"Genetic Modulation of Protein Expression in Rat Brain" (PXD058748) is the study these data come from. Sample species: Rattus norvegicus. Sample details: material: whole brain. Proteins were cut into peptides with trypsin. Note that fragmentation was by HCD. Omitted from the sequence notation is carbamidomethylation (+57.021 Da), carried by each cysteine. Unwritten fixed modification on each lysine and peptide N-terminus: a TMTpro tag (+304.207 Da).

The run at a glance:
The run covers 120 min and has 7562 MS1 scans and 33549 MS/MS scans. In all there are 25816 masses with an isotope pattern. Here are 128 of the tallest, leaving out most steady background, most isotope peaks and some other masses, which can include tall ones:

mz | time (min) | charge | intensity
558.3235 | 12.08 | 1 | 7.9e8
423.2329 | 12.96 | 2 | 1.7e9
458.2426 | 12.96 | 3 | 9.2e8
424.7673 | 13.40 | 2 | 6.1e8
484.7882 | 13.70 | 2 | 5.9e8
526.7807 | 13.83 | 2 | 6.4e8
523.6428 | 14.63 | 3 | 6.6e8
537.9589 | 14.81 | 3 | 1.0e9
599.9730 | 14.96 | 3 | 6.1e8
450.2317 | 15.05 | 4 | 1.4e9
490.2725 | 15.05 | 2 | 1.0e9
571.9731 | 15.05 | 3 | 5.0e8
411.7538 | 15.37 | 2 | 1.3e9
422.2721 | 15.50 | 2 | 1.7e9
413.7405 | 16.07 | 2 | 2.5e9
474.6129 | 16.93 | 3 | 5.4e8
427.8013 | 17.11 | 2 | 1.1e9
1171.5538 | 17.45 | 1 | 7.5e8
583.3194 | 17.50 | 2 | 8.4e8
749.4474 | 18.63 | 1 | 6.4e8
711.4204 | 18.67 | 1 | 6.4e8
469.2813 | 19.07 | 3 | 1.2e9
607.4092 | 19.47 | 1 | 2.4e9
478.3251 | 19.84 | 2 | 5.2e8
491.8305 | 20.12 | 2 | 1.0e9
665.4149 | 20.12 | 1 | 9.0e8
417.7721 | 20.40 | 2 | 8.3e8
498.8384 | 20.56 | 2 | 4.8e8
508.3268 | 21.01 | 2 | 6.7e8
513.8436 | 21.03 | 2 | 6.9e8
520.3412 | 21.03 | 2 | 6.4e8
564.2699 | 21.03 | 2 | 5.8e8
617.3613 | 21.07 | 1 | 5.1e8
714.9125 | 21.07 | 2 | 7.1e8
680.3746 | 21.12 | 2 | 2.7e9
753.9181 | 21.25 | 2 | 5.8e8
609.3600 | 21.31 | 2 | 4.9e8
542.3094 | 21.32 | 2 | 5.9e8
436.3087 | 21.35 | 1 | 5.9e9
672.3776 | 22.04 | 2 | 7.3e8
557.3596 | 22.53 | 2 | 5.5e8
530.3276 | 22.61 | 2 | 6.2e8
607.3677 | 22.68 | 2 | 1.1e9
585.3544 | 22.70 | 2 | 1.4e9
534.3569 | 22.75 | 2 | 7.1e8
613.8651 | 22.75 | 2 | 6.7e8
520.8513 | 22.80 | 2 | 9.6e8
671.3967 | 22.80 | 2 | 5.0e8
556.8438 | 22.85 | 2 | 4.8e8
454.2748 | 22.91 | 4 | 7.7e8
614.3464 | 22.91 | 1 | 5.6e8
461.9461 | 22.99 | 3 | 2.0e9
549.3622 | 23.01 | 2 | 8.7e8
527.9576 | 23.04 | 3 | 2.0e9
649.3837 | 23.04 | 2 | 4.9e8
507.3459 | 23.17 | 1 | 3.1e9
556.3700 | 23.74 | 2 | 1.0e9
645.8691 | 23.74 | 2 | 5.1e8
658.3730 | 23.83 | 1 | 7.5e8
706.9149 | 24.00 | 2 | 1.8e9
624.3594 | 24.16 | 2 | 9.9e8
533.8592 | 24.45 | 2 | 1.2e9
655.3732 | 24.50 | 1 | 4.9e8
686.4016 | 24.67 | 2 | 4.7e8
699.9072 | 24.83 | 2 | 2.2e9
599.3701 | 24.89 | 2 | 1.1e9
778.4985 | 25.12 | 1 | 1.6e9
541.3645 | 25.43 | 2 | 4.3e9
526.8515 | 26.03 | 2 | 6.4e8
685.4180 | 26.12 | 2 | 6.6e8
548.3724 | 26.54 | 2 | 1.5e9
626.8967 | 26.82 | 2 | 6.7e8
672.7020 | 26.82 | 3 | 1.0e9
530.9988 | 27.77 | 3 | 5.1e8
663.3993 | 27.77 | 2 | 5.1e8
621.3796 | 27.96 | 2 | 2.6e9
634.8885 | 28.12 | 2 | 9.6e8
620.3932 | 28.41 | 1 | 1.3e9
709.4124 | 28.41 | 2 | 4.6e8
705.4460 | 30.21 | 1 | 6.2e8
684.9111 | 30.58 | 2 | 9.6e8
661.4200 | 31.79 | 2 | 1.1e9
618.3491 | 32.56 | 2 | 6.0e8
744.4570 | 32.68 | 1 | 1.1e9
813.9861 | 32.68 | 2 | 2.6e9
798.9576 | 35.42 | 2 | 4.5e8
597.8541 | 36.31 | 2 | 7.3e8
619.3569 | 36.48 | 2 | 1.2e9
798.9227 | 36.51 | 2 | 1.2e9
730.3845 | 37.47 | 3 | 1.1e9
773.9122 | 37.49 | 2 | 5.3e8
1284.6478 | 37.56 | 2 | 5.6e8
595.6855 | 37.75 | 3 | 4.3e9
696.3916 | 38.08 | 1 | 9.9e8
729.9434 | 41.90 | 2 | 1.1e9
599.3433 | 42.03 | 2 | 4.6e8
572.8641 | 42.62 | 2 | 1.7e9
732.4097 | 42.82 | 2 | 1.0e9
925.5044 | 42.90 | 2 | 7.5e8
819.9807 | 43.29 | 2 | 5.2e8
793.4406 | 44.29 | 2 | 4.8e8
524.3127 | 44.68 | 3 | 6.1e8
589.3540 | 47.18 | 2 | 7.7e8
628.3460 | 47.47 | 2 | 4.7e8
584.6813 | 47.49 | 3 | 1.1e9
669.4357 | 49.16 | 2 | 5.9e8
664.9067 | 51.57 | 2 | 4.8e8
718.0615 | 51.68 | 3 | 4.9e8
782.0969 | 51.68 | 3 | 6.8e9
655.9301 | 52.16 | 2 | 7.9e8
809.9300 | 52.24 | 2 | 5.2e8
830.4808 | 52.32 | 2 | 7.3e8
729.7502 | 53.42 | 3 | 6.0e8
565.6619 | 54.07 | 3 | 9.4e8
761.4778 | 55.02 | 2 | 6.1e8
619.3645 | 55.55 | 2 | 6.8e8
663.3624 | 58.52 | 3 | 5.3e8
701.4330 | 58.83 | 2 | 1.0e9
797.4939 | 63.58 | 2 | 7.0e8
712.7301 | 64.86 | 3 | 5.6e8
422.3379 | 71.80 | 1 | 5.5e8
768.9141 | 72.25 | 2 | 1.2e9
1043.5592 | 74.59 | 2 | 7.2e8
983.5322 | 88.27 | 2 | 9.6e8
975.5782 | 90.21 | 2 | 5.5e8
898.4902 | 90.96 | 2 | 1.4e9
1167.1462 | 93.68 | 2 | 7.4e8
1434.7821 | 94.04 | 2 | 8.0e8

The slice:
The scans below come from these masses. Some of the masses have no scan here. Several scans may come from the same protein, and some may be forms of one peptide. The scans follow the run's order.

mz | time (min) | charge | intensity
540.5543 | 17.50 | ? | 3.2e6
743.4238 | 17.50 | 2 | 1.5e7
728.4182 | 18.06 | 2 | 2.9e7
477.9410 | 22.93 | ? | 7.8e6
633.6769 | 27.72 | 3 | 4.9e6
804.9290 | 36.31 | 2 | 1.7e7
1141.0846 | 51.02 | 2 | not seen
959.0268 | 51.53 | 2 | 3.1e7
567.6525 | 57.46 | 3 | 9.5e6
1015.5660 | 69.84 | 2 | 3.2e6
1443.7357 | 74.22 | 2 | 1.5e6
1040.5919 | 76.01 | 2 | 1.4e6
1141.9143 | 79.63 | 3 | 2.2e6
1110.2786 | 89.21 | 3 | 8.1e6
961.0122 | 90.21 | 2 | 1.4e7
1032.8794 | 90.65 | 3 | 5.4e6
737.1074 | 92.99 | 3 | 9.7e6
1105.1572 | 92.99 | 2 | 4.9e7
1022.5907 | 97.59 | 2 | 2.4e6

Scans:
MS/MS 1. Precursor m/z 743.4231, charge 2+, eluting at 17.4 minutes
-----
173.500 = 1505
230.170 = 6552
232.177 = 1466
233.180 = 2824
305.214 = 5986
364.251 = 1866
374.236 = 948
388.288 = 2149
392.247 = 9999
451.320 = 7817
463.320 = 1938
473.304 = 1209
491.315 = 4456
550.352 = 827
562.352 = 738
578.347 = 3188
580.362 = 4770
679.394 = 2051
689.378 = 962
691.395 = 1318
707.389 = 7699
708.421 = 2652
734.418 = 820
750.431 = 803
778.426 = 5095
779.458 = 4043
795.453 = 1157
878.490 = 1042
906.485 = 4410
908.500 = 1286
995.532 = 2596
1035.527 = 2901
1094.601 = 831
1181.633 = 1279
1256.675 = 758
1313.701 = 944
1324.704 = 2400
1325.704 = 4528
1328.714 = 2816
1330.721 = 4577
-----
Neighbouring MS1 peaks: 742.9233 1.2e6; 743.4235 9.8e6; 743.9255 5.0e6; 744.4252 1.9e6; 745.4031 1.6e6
Peak identities:
* 451.320 = y1
* 580.362 = y2
* 708.421 = y3
* 779.458 = y4
* 908.500 = y5
* 995.532 = y6
* 1094.601 = y7
* 392.247 = b1
* 491.315 = b2
* 578.347 = b3
* 707.389 = b4
* 778.426 = b5
* 906.485 = b6
* 1035.527 = b7
* 562.352 = y2-H2O
* 691.395 = y3-NH3
* 473.304 = b2-H2O
* 689.378 = b4-H2O
* 364.251 = a1
* 463.320 = a2
* 550.352 = a3
* 679.394 = a4
* 750.431 = a5
* 878.490 = a6
* 734.418 = p-H2O++
* 305.214 = tag ion
Interpretation: SVSEAQEK
Est. probability: 0.99
From: TBC1 domain family, member 15 (Tbc1d15, F7EZ89)

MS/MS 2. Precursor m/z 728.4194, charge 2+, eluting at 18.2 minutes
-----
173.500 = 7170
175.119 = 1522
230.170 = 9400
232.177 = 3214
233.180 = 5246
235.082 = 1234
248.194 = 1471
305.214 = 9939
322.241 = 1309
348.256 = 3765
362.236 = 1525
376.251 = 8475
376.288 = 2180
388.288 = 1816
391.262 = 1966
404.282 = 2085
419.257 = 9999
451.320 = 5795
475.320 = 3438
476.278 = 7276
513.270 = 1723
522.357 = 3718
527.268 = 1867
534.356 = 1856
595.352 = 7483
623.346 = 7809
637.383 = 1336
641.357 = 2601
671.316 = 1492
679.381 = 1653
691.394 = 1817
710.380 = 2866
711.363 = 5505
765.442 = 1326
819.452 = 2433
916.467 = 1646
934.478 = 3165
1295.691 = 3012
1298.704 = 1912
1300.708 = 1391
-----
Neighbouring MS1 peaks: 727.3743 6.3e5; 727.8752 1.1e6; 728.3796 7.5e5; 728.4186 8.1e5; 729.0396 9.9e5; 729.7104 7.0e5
Peak identities:
* 451.320 = y1
* 522.357 = y2
* 637.383 = y3
* 765.442 = y4
* 376.251 = b1
* 475.320 = b2
* 691.394 = b4
* 819.452 = b5
* 934.478 = b6
* 916.467 = b6-H2O
* 348.256 = a1
* 534.356 = a3
* 305.214 = tag ion
Interpretation: AVSEQDAK
Est. probability: 0.99
From: Tyrosine 3-monooxygenase (Th, P04177)

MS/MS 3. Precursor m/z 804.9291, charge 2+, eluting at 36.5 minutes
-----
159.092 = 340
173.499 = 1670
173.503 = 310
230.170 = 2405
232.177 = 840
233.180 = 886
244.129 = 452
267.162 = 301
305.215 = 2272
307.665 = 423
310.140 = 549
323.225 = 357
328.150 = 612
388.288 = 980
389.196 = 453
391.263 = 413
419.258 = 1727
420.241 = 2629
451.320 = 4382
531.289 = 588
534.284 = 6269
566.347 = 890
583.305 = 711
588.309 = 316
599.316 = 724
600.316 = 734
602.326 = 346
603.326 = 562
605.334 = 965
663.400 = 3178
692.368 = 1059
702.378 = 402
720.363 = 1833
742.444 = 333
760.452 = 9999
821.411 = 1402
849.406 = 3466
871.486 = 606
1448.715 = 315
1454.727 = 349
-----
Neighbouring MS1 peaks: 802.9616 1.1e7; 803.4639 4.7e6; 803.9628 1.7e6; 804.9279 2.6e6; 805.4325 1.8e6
Peak identities:
* 451.320 = y1
* 566.347 = y2
* 663.400 = y3
* 760.452 = y4
* 419.258 = b1
* 534.284 = b2
* 720.363 = b3
* 849.406 = b4
* 742.444 = y4-H2O
* 871.486 = y5-H2O
* 391.263 = a1
* 692.368 = a3
* 821.411 = a4
* 310.140 = int PPD
* 159.092 = W immonium
* 305.215 = tag ion
Interpretation: NDWEPPDK
Est. probability: 0.99
From: Sorbin and SH3 domain containing 1 (Sorbs1, A0ABK0LDC1)

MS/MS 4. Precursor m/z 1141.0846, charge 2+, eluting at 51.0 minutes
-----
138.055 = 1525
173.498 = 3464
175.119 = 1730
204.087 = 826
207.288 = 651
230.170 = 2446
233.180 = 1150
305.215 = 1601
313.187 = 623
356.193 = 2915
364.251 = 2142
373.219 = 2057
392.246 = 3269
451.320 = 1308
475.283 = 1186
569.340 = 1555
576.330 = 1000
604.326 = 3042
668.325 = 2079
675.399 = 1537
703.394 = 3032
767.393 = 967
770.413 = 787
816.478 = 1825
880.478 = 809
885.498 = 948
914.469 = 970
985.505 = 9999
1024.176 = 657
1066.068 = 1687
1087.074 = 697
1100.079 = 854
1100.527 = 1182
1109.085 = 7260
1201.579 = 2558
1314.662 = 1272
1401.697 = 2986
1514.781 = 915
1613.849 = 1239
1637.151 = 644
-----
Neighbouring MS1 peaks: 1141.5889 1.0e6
Peak identities:
* 175.119 = y1
* 373.219 = y3
* 569.340 = y5
* 770.413 = y8
* 914.469 = y10
* 985.505 = y11
* 1100.527 = y12
* 1201.579 = y13
* 1314.662 = y14
* 1401.697 = y15
* 1514.781 = y16
* 1613.849 = y17
* 392.246 = b1
* 668.325 = b3
* 767.393 = b4
* 880.478 = b5
* 356.193 = y3-NH3
* 475.283 = b2-CH4SO
* 604.326 = b3-CH4SO
* 703.394 = b4-CH4SO
* 816.478 = b5-CH4SO
* 364.251 = a1
* 1109.085 = p-CH4SO++
* 305.215 = tag ion
Interpretation: SM(+15.99)EVLSITDAGSGGSPVPTR
Est. probability: 0.99
From: Serine/threonine-protein kinase BRSK1 (Brsk1, B2DD29)

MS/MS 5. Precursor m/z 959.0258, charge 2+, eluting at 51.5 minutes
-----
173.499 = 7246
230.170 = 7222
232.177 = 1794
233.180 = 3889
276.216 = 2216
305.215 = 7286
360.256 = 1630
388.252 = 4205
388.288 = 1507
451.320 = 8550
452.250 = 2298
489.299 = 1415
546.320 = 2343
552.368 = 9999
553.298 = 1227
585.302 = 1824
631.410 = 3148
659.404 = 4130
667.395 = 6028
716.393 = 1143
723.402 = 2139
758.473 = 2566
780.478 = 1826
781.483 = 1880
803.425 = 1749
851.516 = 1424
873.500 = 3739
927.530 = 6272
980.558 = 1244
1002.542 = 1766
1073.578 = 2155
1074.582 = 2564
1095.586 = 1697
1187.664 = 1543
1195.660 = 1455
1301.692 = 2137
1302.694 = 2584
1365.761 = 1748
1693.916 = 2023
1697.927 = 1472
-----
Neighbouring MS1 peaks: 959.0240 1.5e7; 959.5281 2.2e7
Peak identities:
* 451.320 = y1
* 552.368 = y2
* 667.395 = y3
* 780.478 = y4
* 851.516 = y5
* 980.558 = y6
* 1095.586 = y7
* 452.250 = b1
* 553.298 = b2
* 723.402 = b4
* 489.299 = b2-CH4SO
* 546.320 = b3-CH4SO
* 659.404 = b4-CH4SO
* 758.473 = b5-CH4SO
* 873.500 = b6-CH4SO
* 1002.542 = b7-CH4SO
* 1073.578 = b8-CH4SO
* 1301.692 = b10-CH4SO
* 305.215 = tag ion
* 1074.582 = b8-CH4SO iso1
* 1302.694 = b10-CH4SO iso1
Interpretation: M(+15.99)TGLVDEAIDTK
Est. probability: 0.99
From: Vinculin (Vcl, P85972)

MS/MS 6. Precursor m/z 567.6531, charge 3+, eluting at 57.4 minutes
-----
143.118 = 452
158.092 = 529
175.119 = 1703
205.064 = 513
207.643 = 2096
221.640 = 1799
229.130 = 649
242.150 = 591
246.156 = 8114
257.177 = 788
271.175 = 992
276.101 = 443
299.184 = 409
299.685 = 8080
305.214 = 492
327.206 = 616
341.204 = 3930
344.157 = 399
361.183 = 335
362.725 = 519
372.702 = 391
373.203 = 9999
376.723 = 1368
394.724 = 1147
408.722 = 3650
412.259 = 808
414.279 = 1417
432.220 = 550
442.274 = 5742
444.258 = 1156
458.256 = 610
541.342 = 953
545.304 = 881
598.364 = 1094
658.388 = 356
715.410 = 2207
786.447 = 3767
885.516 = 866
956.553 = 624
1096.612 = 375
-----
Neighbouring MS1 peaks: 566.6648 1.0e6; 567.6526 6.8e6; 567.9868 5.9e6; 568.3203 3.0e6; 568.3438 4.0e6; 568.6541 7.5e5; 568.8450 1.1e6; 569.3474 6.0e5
Peak identities:
* 175.119 = y1
* 246.156 = y2
* 361.183 = y3
* 432.220 = y4
* 545.304 = y5
* 658.388 = y6
* 715.410 = y7
* 786.447 = y8
* 885.516 = y9
* 956.553 = y10
* 442.274 = b1
* 221.640 = b1++
* 541.342 = b2
* 271.175 = b2++
* 598.364 = b3
* 299.685 = b3++
* 373.203 = b4++
* 408.722 = b5++
* 458.256 = b6++
* 158.092 = y1-NH3
* 229.130 = y2-NH3
* 344.157 = y3-NH3
* 1096.612 = y12-CH4SO
* 414.279 = a1
* 205.064 = int GM(+15.99)
* 242.150 = int AVA
* 276.101 = int GM(+15.99)A
* 305.214 = tag ion
Interpretation: HVGM(+15.99)AVAGLLADAR
Est. probability: 0.99
From: Proteasome subunit alpha type-3 (Psma3, P18422)

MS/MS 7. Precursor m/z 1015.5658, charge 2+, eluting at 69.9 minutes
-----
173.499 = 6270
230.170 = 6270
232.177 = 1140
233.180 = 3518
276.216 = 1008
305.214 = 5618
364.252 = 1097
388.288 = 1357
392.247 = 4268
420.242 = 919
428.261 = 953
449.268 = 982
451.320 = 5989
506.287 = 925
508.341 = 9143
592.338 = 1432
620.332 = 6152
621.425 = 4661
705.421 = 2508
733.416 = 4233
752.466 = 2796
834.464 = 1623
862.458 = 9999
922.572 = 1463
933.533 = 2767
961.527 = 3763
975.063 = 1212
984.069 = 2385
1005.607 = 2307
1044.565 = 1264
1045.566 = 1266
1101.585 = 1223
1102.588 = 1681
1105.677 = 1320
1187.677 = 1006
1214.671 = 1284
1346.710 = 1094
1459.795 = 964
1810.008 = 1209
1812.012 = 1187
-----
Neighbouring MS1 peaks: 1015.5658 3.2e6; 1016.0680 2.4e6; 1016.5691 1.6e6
Peak identities:
* 451.320 = y1
* 508.341 = y2
* 621.425 = y3
* 752.466 = y4
* 922.572 = y6
* 392.247 = b1
* 449.268 = b2
* 506.287 = b3
* 620.332 = b4
* 733.416 = b5
* 862.458 = b6
* 961.527 = b7
* 1005.607 = y7-CH4SO
* 1044.565 = b8-CH4SO
* 1101.585 = b9-CH4SO
* 1214.671 = b10-CH4SO
* 364.252 = a1
* 592.338 = a4
* 705.421 = a5
* 834.464 = a6
* 933.533 = a7
* 305.214 = tag ion
* 1045.566 = b8-CH4SO iso1
Interpretation: SGGNLEVM(+15.99)GLMLGK
Est. probability: 0.99
From: COP9 signalosome complex subunit 5 (Cops5, F7EUU4)

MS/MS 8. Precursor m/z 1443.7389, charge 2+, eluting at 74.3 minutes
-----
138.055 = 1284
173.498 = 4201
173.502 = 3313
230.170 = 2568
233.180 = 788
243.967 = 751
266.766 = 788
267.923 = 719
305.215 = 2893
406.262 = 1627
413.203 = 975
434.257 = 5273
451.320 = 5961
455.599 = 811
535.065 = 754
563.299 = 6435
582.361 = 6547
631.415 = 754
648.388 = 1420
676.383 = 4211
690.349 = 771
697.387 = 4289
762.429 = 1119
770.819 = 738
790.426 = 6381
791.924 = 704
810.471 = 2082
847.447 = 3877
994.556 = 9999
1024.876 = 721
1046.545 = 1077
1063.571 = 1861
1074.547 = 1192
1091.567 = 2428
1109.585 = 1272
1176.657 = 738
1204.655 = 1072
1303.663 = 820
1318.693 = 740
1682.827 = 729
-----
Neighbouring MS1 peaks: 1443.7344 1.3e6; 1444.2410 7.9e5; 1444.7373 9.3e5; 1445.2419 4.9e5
Peak identities:
* 451.320 = y1
* 582.361 = y2
* 697.387 = y3
* 810.471 = y4
* 994.556 = y6
* 1109.585 = y7
* 1682.827 = y12
* 434.257 = b1
* 563.299 = b2
* 676.383 = b3
* 790.426 = b4
* 847.447 = b5
* 1091.567 = b7
* 1204.655 = b8
* 1318.693 = b9
* 1074.547 = b7-NH3
* 406.262 = a1
* 648.388 = a3
* 762.429 = a4
* 1063.571 = a7
* 1176.657 = a8
* 413.203 = int DPSL
* 305.215 = tag ion
Interpretation: EELNGPFLNQTETDPSLDMK
Est. probability: 0.99
From: Serine/arginine repetitive matrix 2 (Srrm2, A0A8I6A2Y2)

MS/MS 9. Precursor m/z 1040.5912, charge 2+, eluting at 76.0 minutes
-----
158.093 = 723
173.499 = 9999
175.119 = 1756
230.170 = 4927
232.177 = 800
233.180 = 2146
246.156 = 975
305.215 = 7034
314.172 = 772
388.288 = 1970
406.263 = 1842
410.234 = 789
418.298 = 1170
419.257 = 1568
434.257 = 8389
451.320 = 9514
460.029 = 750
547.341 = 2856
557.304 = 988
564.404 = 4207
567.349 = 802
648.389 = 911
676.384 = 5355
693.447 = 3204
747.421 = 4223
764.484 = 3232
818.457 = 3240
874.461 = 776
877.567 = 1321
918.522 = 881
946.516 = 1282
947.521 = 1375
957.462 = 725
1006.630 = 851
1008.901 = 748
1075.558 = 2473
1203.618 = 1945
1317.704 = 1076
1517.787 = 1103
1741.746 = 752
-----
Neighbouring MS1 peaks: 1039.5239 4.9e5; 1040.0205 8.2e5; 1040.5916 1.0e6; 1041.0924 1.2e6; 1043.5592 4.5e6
Peak identities:
* 451.320 = y1
* 564.404 = y2
* 693.447 = y3
* 764.484 = y4
* 877.567 = y5
* 434.257 = b1
* 547.341 = b2
* 676.384 = b3
* 747.421 = b4
* 818.457 = b5
* 946.516 = b6
* 1075.558 = b7
* 1203.618 = b8
* 406.263 = a1
* 648.389 = a3
* 918.522 = a6
* 314.172 = int LEA
* 305.215 = tag ion
* 947.521 = b6 iso1
Interpretation: ELEAAQEQLAELK
Est. probability: 0.99
From: GRIP and coiled-coil domain-containing protein 1 (Gcc1, A6IEA5)

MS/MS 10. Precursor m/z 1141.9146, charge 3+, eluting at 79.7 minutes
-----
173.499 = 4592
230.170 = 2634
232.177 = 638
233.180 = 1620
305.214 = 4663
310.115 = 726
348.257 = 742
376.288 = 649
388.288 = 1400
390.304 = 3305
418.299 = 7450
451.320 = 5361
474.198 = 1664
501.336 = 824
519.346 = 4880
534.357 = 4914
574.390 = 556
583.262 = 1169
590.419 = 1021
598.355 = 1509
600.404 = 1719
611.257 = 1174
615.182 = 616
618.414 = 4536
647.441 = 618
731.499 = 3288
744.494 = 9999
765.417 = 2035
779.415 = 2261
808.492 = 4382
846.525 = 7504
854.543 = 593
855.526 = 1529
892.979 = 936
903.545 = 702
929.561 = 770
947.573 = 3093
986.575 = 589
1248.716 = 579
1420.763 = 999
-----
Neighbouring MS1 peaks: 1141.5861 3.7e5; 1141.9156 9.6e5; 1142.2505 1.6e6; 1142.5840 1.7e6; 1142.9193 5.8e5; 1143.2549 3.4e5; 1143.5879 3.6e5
Peak identities:
* 451.320 = y1
* 598.355 = y2
* 808.492 = y4
* 418.299 = b1
* 519.346 = b2
* 618.414 = b3
* 731.499 = b4
* 846.525 = b5
* 947.573 = b6
* 1248.716 = b9
* 1420.763 = b11
* 779.415 = b12++
* 892.979 = b14++
* 534.357 = y2-CH4SO
* 647.441 = y3-CH4SO
* 744.494 = y4-CH4SO
* 501.336 = b2-H2O
* 600.404 = b3-H2O
* 929.561 = b6-H2O
* 390.304 = a1
* 590.419 = a3
* 310.115 = int GDH
* 474.198 = int PGFGD
* 611.257 = int PGFGDH
* 305.214 = tag ion
Interpretation: LTVIDTPGFGDHINNENCWQPIM(+15.99)K
Est. probability: 0.99
From: Septin-9 (Septin9, Q9QZR6)

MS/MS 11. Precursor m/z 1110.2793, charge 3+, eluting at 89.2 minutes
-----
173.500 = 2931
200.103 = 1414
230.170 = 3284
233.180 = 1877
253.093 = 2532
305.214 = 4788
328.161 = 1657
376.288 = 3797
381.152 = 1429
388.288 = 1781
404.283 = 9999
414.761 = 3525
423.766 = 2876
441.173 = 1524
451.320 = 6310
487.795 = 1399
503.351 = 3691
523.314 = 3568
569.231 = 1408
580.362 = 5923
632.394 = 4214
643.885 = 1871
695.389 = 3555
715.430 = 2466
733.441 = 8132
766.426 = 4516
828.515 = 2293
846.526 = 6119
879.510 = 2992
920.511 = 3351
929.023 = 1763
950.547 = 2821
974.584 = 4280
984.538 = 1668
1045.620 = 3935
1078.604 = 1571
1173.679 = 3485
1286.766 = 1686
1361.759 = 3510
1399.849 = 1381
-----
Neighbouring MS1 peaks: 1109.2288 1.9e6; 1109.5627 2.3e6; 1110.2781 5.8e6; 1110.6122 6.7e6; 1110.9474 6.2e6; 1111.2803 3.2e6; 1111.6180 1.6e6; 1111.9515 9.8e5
Peak identities:
* 451.320 = y1
* 580.362 = y2
* 695.389 = y3
* 766.426 = y4
* 879.510 = y5
* 950.547 = y6
* 1078.604 = y7
* 1361.759 = y10
* 404.283 = b1
* 503.351 = b2
* 632.394 = b3
* 733.441 = b4
* 846.526 = b5
* 974.584 = b6
* 1045.620 = b7
* 1173.679 = b8
* 1286.766 = b9
* 1399.849 = b10
* 920.511 = b14++
* 984.538 = b15++
* 715.430 = b4-H2O
* 828.515 = b5-H2O
* 376.288 = a1
* 200.103 = int QA
* 253.093 = int HD
* 328.161 = int QAQ
* 381.152 = int HDQ
* 441.173 = int STHD
* 305.214 = tag ion
Interpretation: VVETIQAQLLSTHDQPSVQALADEK
Est. probability: 0.99
From: Serine/threonine-protein kinase BRSK1 (Brsk1, B2DD29)

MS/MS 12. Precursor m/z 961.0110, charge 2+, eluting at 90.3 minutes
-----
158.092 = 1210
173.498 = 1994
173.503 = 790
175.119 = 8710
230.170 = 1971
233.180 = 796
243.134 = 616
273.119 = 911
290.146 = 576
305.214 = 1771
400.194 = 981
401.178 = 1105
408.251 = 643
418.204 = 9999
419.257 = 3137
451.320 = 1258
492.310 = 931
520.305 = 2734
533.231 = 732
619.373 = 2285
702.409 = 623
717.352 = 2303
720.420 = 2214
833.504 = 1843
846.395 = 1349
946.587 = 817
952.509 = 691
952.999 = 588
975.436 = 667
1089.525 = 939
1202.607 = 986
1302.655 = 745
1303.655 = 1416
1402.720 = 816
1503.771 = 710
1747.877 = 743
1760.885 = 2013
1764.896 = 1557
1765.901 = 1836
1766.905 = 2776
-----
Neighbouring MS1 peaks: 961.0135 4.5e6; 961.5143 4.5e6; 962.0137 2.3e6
Peak identities:
* 175.119 = y1
* 290.146 = y2
* 418.204 = y3
* 533.231 = y4
* 717.352 = y6
* 846.395 = y7
* 975.436 = y8
* 1302.655 = y11
* 419.257 = b1
* 520.305 = b2
* 619.373 = b3
* 720.420 = b4
* 833.504 = b5
* 946.587 = b6
* 158.092 = y1-NH3
* 273.119 = y2-NH3
* 400.194 = y3-H2O
* 401.178 = y3-NH3
* 702.409 = b4-H2O
* 492.310 = a2
* 243.134 = int LE
* 305.214 = tag ion
Interpretation: NTVTLLEEALDQDR
Est. probability: 0.99
From: Arf-GAP with SH3 domain, ANK repeat and PH domain-containing protein 1 (Asap1, Q1AAU6)

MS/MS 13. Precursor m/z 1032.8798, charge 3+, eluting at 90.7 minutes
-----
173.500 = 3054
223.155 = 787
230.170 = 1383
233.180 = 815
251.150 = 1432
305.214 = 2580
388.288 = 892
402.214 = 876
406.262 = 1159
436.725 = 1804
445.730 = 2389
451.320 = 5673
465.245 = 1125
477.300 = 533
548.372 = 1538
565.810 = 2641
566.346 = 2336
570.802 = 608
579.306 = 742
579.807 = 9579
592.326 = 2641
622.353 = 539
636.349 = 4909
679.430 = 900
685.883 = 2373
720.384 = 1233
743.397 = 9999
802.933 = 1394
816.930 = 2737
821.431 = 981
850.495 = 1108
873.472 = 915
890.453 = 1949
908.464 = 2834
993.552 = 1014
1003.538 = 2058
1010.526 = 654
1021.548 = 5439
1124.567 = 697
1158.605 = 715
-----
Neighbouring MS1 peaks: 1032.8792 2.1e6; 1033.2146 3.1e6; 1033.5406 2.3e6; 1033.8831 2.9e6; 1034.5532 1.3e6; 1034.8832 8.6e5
Peak identities:
* 451.320 = y1
* 566.346 = y2
* 679.430 = y3
* 850.495 = y5
* 1010.526 = y6
* 1124.567 = y7
* 406.262 = b1
* 477.300 = b2
* 592.326 = b3
* 720.384 = b4
* 821.431 = b5
* 908.464 = b6
* 1021.548 = b7
* 1158.605 = b8
* 579.807 = b8++
* 636.349 = b9++
* 685.883 = b10++
* 743.397 = b11++
* 816.930 = b12++
* 873.472 = b13++
* 890.453 = b6-H2O
* 1003.538 = b7-H2O
* 570.802 = b8-H2O++
* 993.552 = a7
* 223.155 = int LH-CO
* 251.150 = int LH
* 465.245 = int HLVD
* 305.214 = tag ion
Interpretation: TADQTSLHLVDFLVQNCGNLDK
Est. probability: 0.99
From: Arf-GAP with SH3 domain, ANK repeat and PH domain-containing protein 1 (Asap1, Q1AAU6)

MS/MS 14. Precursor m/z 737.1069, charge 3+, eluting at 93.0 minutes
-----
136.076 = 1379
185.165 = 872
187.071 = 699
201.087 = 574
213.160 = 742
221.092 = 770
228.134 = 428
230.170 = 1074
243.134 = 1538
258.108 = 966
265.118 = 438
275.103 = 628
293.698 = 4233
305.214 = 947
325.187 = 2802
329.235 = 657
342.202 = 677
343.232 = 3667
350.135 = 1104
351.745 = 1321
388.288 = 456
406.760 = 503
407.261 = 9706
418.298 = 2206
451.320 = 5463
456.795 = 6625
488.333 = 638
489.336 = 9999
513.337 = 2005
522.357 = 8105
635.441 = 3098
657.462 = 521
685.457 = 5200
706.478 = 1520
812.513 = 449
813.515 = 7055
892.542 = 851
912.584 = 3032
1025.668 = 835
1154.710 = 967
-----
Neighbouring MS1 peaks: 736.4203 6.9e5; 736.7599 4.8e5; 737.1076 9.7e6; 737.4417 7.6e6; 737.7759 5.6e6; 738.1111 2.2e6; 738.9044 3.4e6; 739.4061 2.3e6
Peak identities:
* 451.320 = y1
* 522.357 = y2
* 635.441 = y3
* 706.478 = y4
* 892.542 = y6
* 418.298 = b1
* 489.336 = b2
* 685.457 = b4
* 813.515 = b5
* 912.584 = b6
* 1025.668 = b7
* 1154.710 = b8
* 657.462 = a4
* 185.165 = int VL-CO
* 187.071 = int GE
* 201.087 = int EA
* 213.160 = int VL
* 221.092 = int YG
* 228.134 = int VQ
* 243.134 = int LE
* 258.108 = int GEA
* 325.187 = int PVQ
* 342.202 = int VLE
* 350.135 = int EYG
* 136.076 = Y immonium
* 305.214 = tag ion
Interpretation: LAPVQVLEYGEAIAK
Est. probability: 0.99
From: Sorbin and SH3 domain containing 1 (Sorbs1, A0ABK0LDC1)

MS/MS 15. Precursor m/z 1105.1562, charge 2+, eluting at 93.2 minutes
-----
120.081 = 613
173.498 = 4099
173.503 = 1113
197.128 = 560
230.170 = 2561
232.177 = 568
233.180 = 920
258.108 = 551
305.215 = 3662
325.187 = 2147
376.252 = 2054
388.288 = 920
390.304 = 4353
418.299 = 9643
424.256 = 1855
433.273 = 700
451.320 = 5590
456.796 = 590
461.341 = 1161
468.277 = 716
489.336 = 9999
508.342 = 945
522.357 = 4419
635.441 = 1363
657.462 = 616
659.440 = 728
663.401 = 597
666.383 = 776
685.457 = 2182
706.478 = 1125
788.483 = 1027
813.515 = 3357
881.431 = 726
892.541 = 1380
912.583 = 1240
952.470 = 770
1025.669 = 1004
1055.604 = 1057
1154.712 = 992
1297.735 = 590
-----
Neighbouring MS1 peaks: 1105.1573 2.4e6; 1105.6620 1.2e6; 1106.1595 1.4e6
The same neutral mass as scan 14, in a different charge state and at about the same time. The peaks in common include scan 14's b6, b7, b8, y1, y2, y3, y4 and y6.
Peak identities:
* 451.320 = y1
* 522.357 = y2
* 635.441 = y3
* 706.478 = y4
* 892.541 = y6
* 1055.604 = y7
* 1297.735 = y9
* 418.299 = b1
* 489.336 = b2
* 685.457 = b4
* 813.515 = b5
* 912.583 = b6
* 1025.669 = b7
* 1154.712 = b8
* 390.304 = a1
* 461.341 = a2
* 657.462 = a4
* 197.128 = int PV
* 258.108 = int GEA
* 325.187 = int PVQ
* 424.256 = int PVQV
* 666.383 = int PVQVLE
* 305.215 = tag ion
Interpretation: LAPVQVLEYGEAIAK
Est. probability: 0.99
From: Sorbin and SH3 domain containing 1 (Sorbs1, A0ABK0LDC1)

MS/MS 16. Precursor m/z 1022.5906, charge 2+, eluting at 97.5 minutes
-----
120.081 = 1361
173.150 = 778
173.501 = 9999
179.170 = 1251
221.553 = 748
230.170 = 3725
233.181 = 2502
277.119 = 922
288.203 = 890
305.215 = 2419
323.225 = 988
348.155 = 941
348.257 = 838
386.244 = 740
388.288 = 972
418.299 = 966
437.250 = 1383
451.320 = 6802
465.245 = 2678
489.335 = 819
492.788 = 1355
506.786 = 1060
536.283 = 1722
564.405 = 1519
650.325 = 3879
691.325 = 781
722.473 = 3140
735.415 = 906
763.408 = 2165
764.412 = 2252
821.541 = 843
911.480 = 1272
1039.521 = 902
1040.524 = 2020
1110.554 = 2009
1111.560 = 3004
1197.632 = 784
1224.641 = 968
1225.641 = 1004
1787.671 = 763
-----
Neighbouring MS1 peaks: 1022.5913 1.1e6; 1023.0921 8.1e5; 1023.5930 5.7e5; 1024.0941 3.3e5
Peak identities:
* 451.320 = y1
* 564.405 = y2
* 722.473 = y4
* 821.541 = y5
* 465.245 = b1
* 536.283 = b2
* 650.325 = b3
* 763.408 = b4
* 1039.521 = b6
* 1110.554 = b7
* 437.250 = a1
* 735.415 = a4
* 348.155 = int FEA
* 120.081 = F immonium
* 305.215 = tag ion
Interpretation: CANLFEALVGTLK
Est. probability: 0.99
From: Costars family protein ABRACL (Abracl, A6JP92)

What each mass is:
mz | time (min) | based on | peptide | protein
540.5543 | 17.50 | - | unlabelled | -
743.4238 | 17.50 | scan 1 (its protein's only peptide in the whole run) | SVSEAQEK | Tbc1d15 (rests on one peptide)
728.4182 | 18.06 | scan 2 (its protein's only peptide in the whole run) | AVSEQDAK | Th (rests on one peptide)
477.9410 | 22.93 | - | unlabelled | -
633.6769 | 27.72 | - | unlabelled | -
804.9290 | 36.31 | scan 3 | NDWEPPDK | Sorbs1
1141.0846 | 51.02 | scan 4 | SM(+15.99)EVLSITDAGSGGSPVPTR | Brsk1
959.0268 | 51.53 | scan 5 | M(+15.99)TGLVDEAIDTK | Vcl
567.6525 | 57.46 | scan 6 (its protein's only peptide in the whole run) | HVGM(+15.99)AVAGLLADAR | Psma3 (rests on one peptide)
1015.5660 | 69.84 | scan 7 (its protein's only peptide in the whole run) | SGGNLEVM(+15.99)GLMLGK | Cops5 (rests on one peptide)
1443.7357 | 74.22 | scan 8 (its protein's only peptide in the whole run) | EELNGPFLNQTETDPSLDMK | Srrm2 (rests on one peptide)
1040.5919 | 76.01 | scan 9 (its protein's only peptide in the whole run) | ELEAAQEQLAELK | Gcc1 (rests on one peptide)
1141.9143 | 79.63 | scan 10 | LTVIDTPGFGDHINNENCWQPIM(+15.99)K | Septin9
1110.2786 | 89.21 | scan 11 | VVETIQAQLLSTHDQPSVQALADEK | Brsk1
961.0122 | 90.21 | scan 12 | NTVTLLEEALDQDR | Asap1
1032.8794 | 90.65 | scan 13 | TADQTSLHLVDFLVQNCGNLDK | Asap1
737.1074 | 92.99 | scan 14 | LAPVQVLEYGEAIAK | Sorbs1
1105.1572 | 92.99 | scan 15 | LAPVQVLEYGEAIAK | Sorbs1
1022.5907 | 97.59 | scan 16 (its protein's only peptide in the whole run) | CANLFEALVGTLK | Abracl (rests on one peptide)

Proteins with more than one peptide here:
- Scans 3, 14 and 15: 2 peptides of Sorbin and SH3 domain containing 1 (Sorbs1, A0ABK0LDC1). These scans cover residues 343-350 and 1179-1193 of its 1623 residues.
- Scans 4 and 11: 2 peptides of Serine/threonine-protein kinase BRSK1 (Brsk1, B2DD29). These scans cover residues 399-418 and 705-729 of its 778 residues.
- Scans 12 and 13: 2 peptides of Arf-GAP with SH3 domain, ANK repeat and PH domain-containing protein 1 (Asap1, Q1AAU6). These scans cover residues 55-68 and 623-644 of its 1144 residues.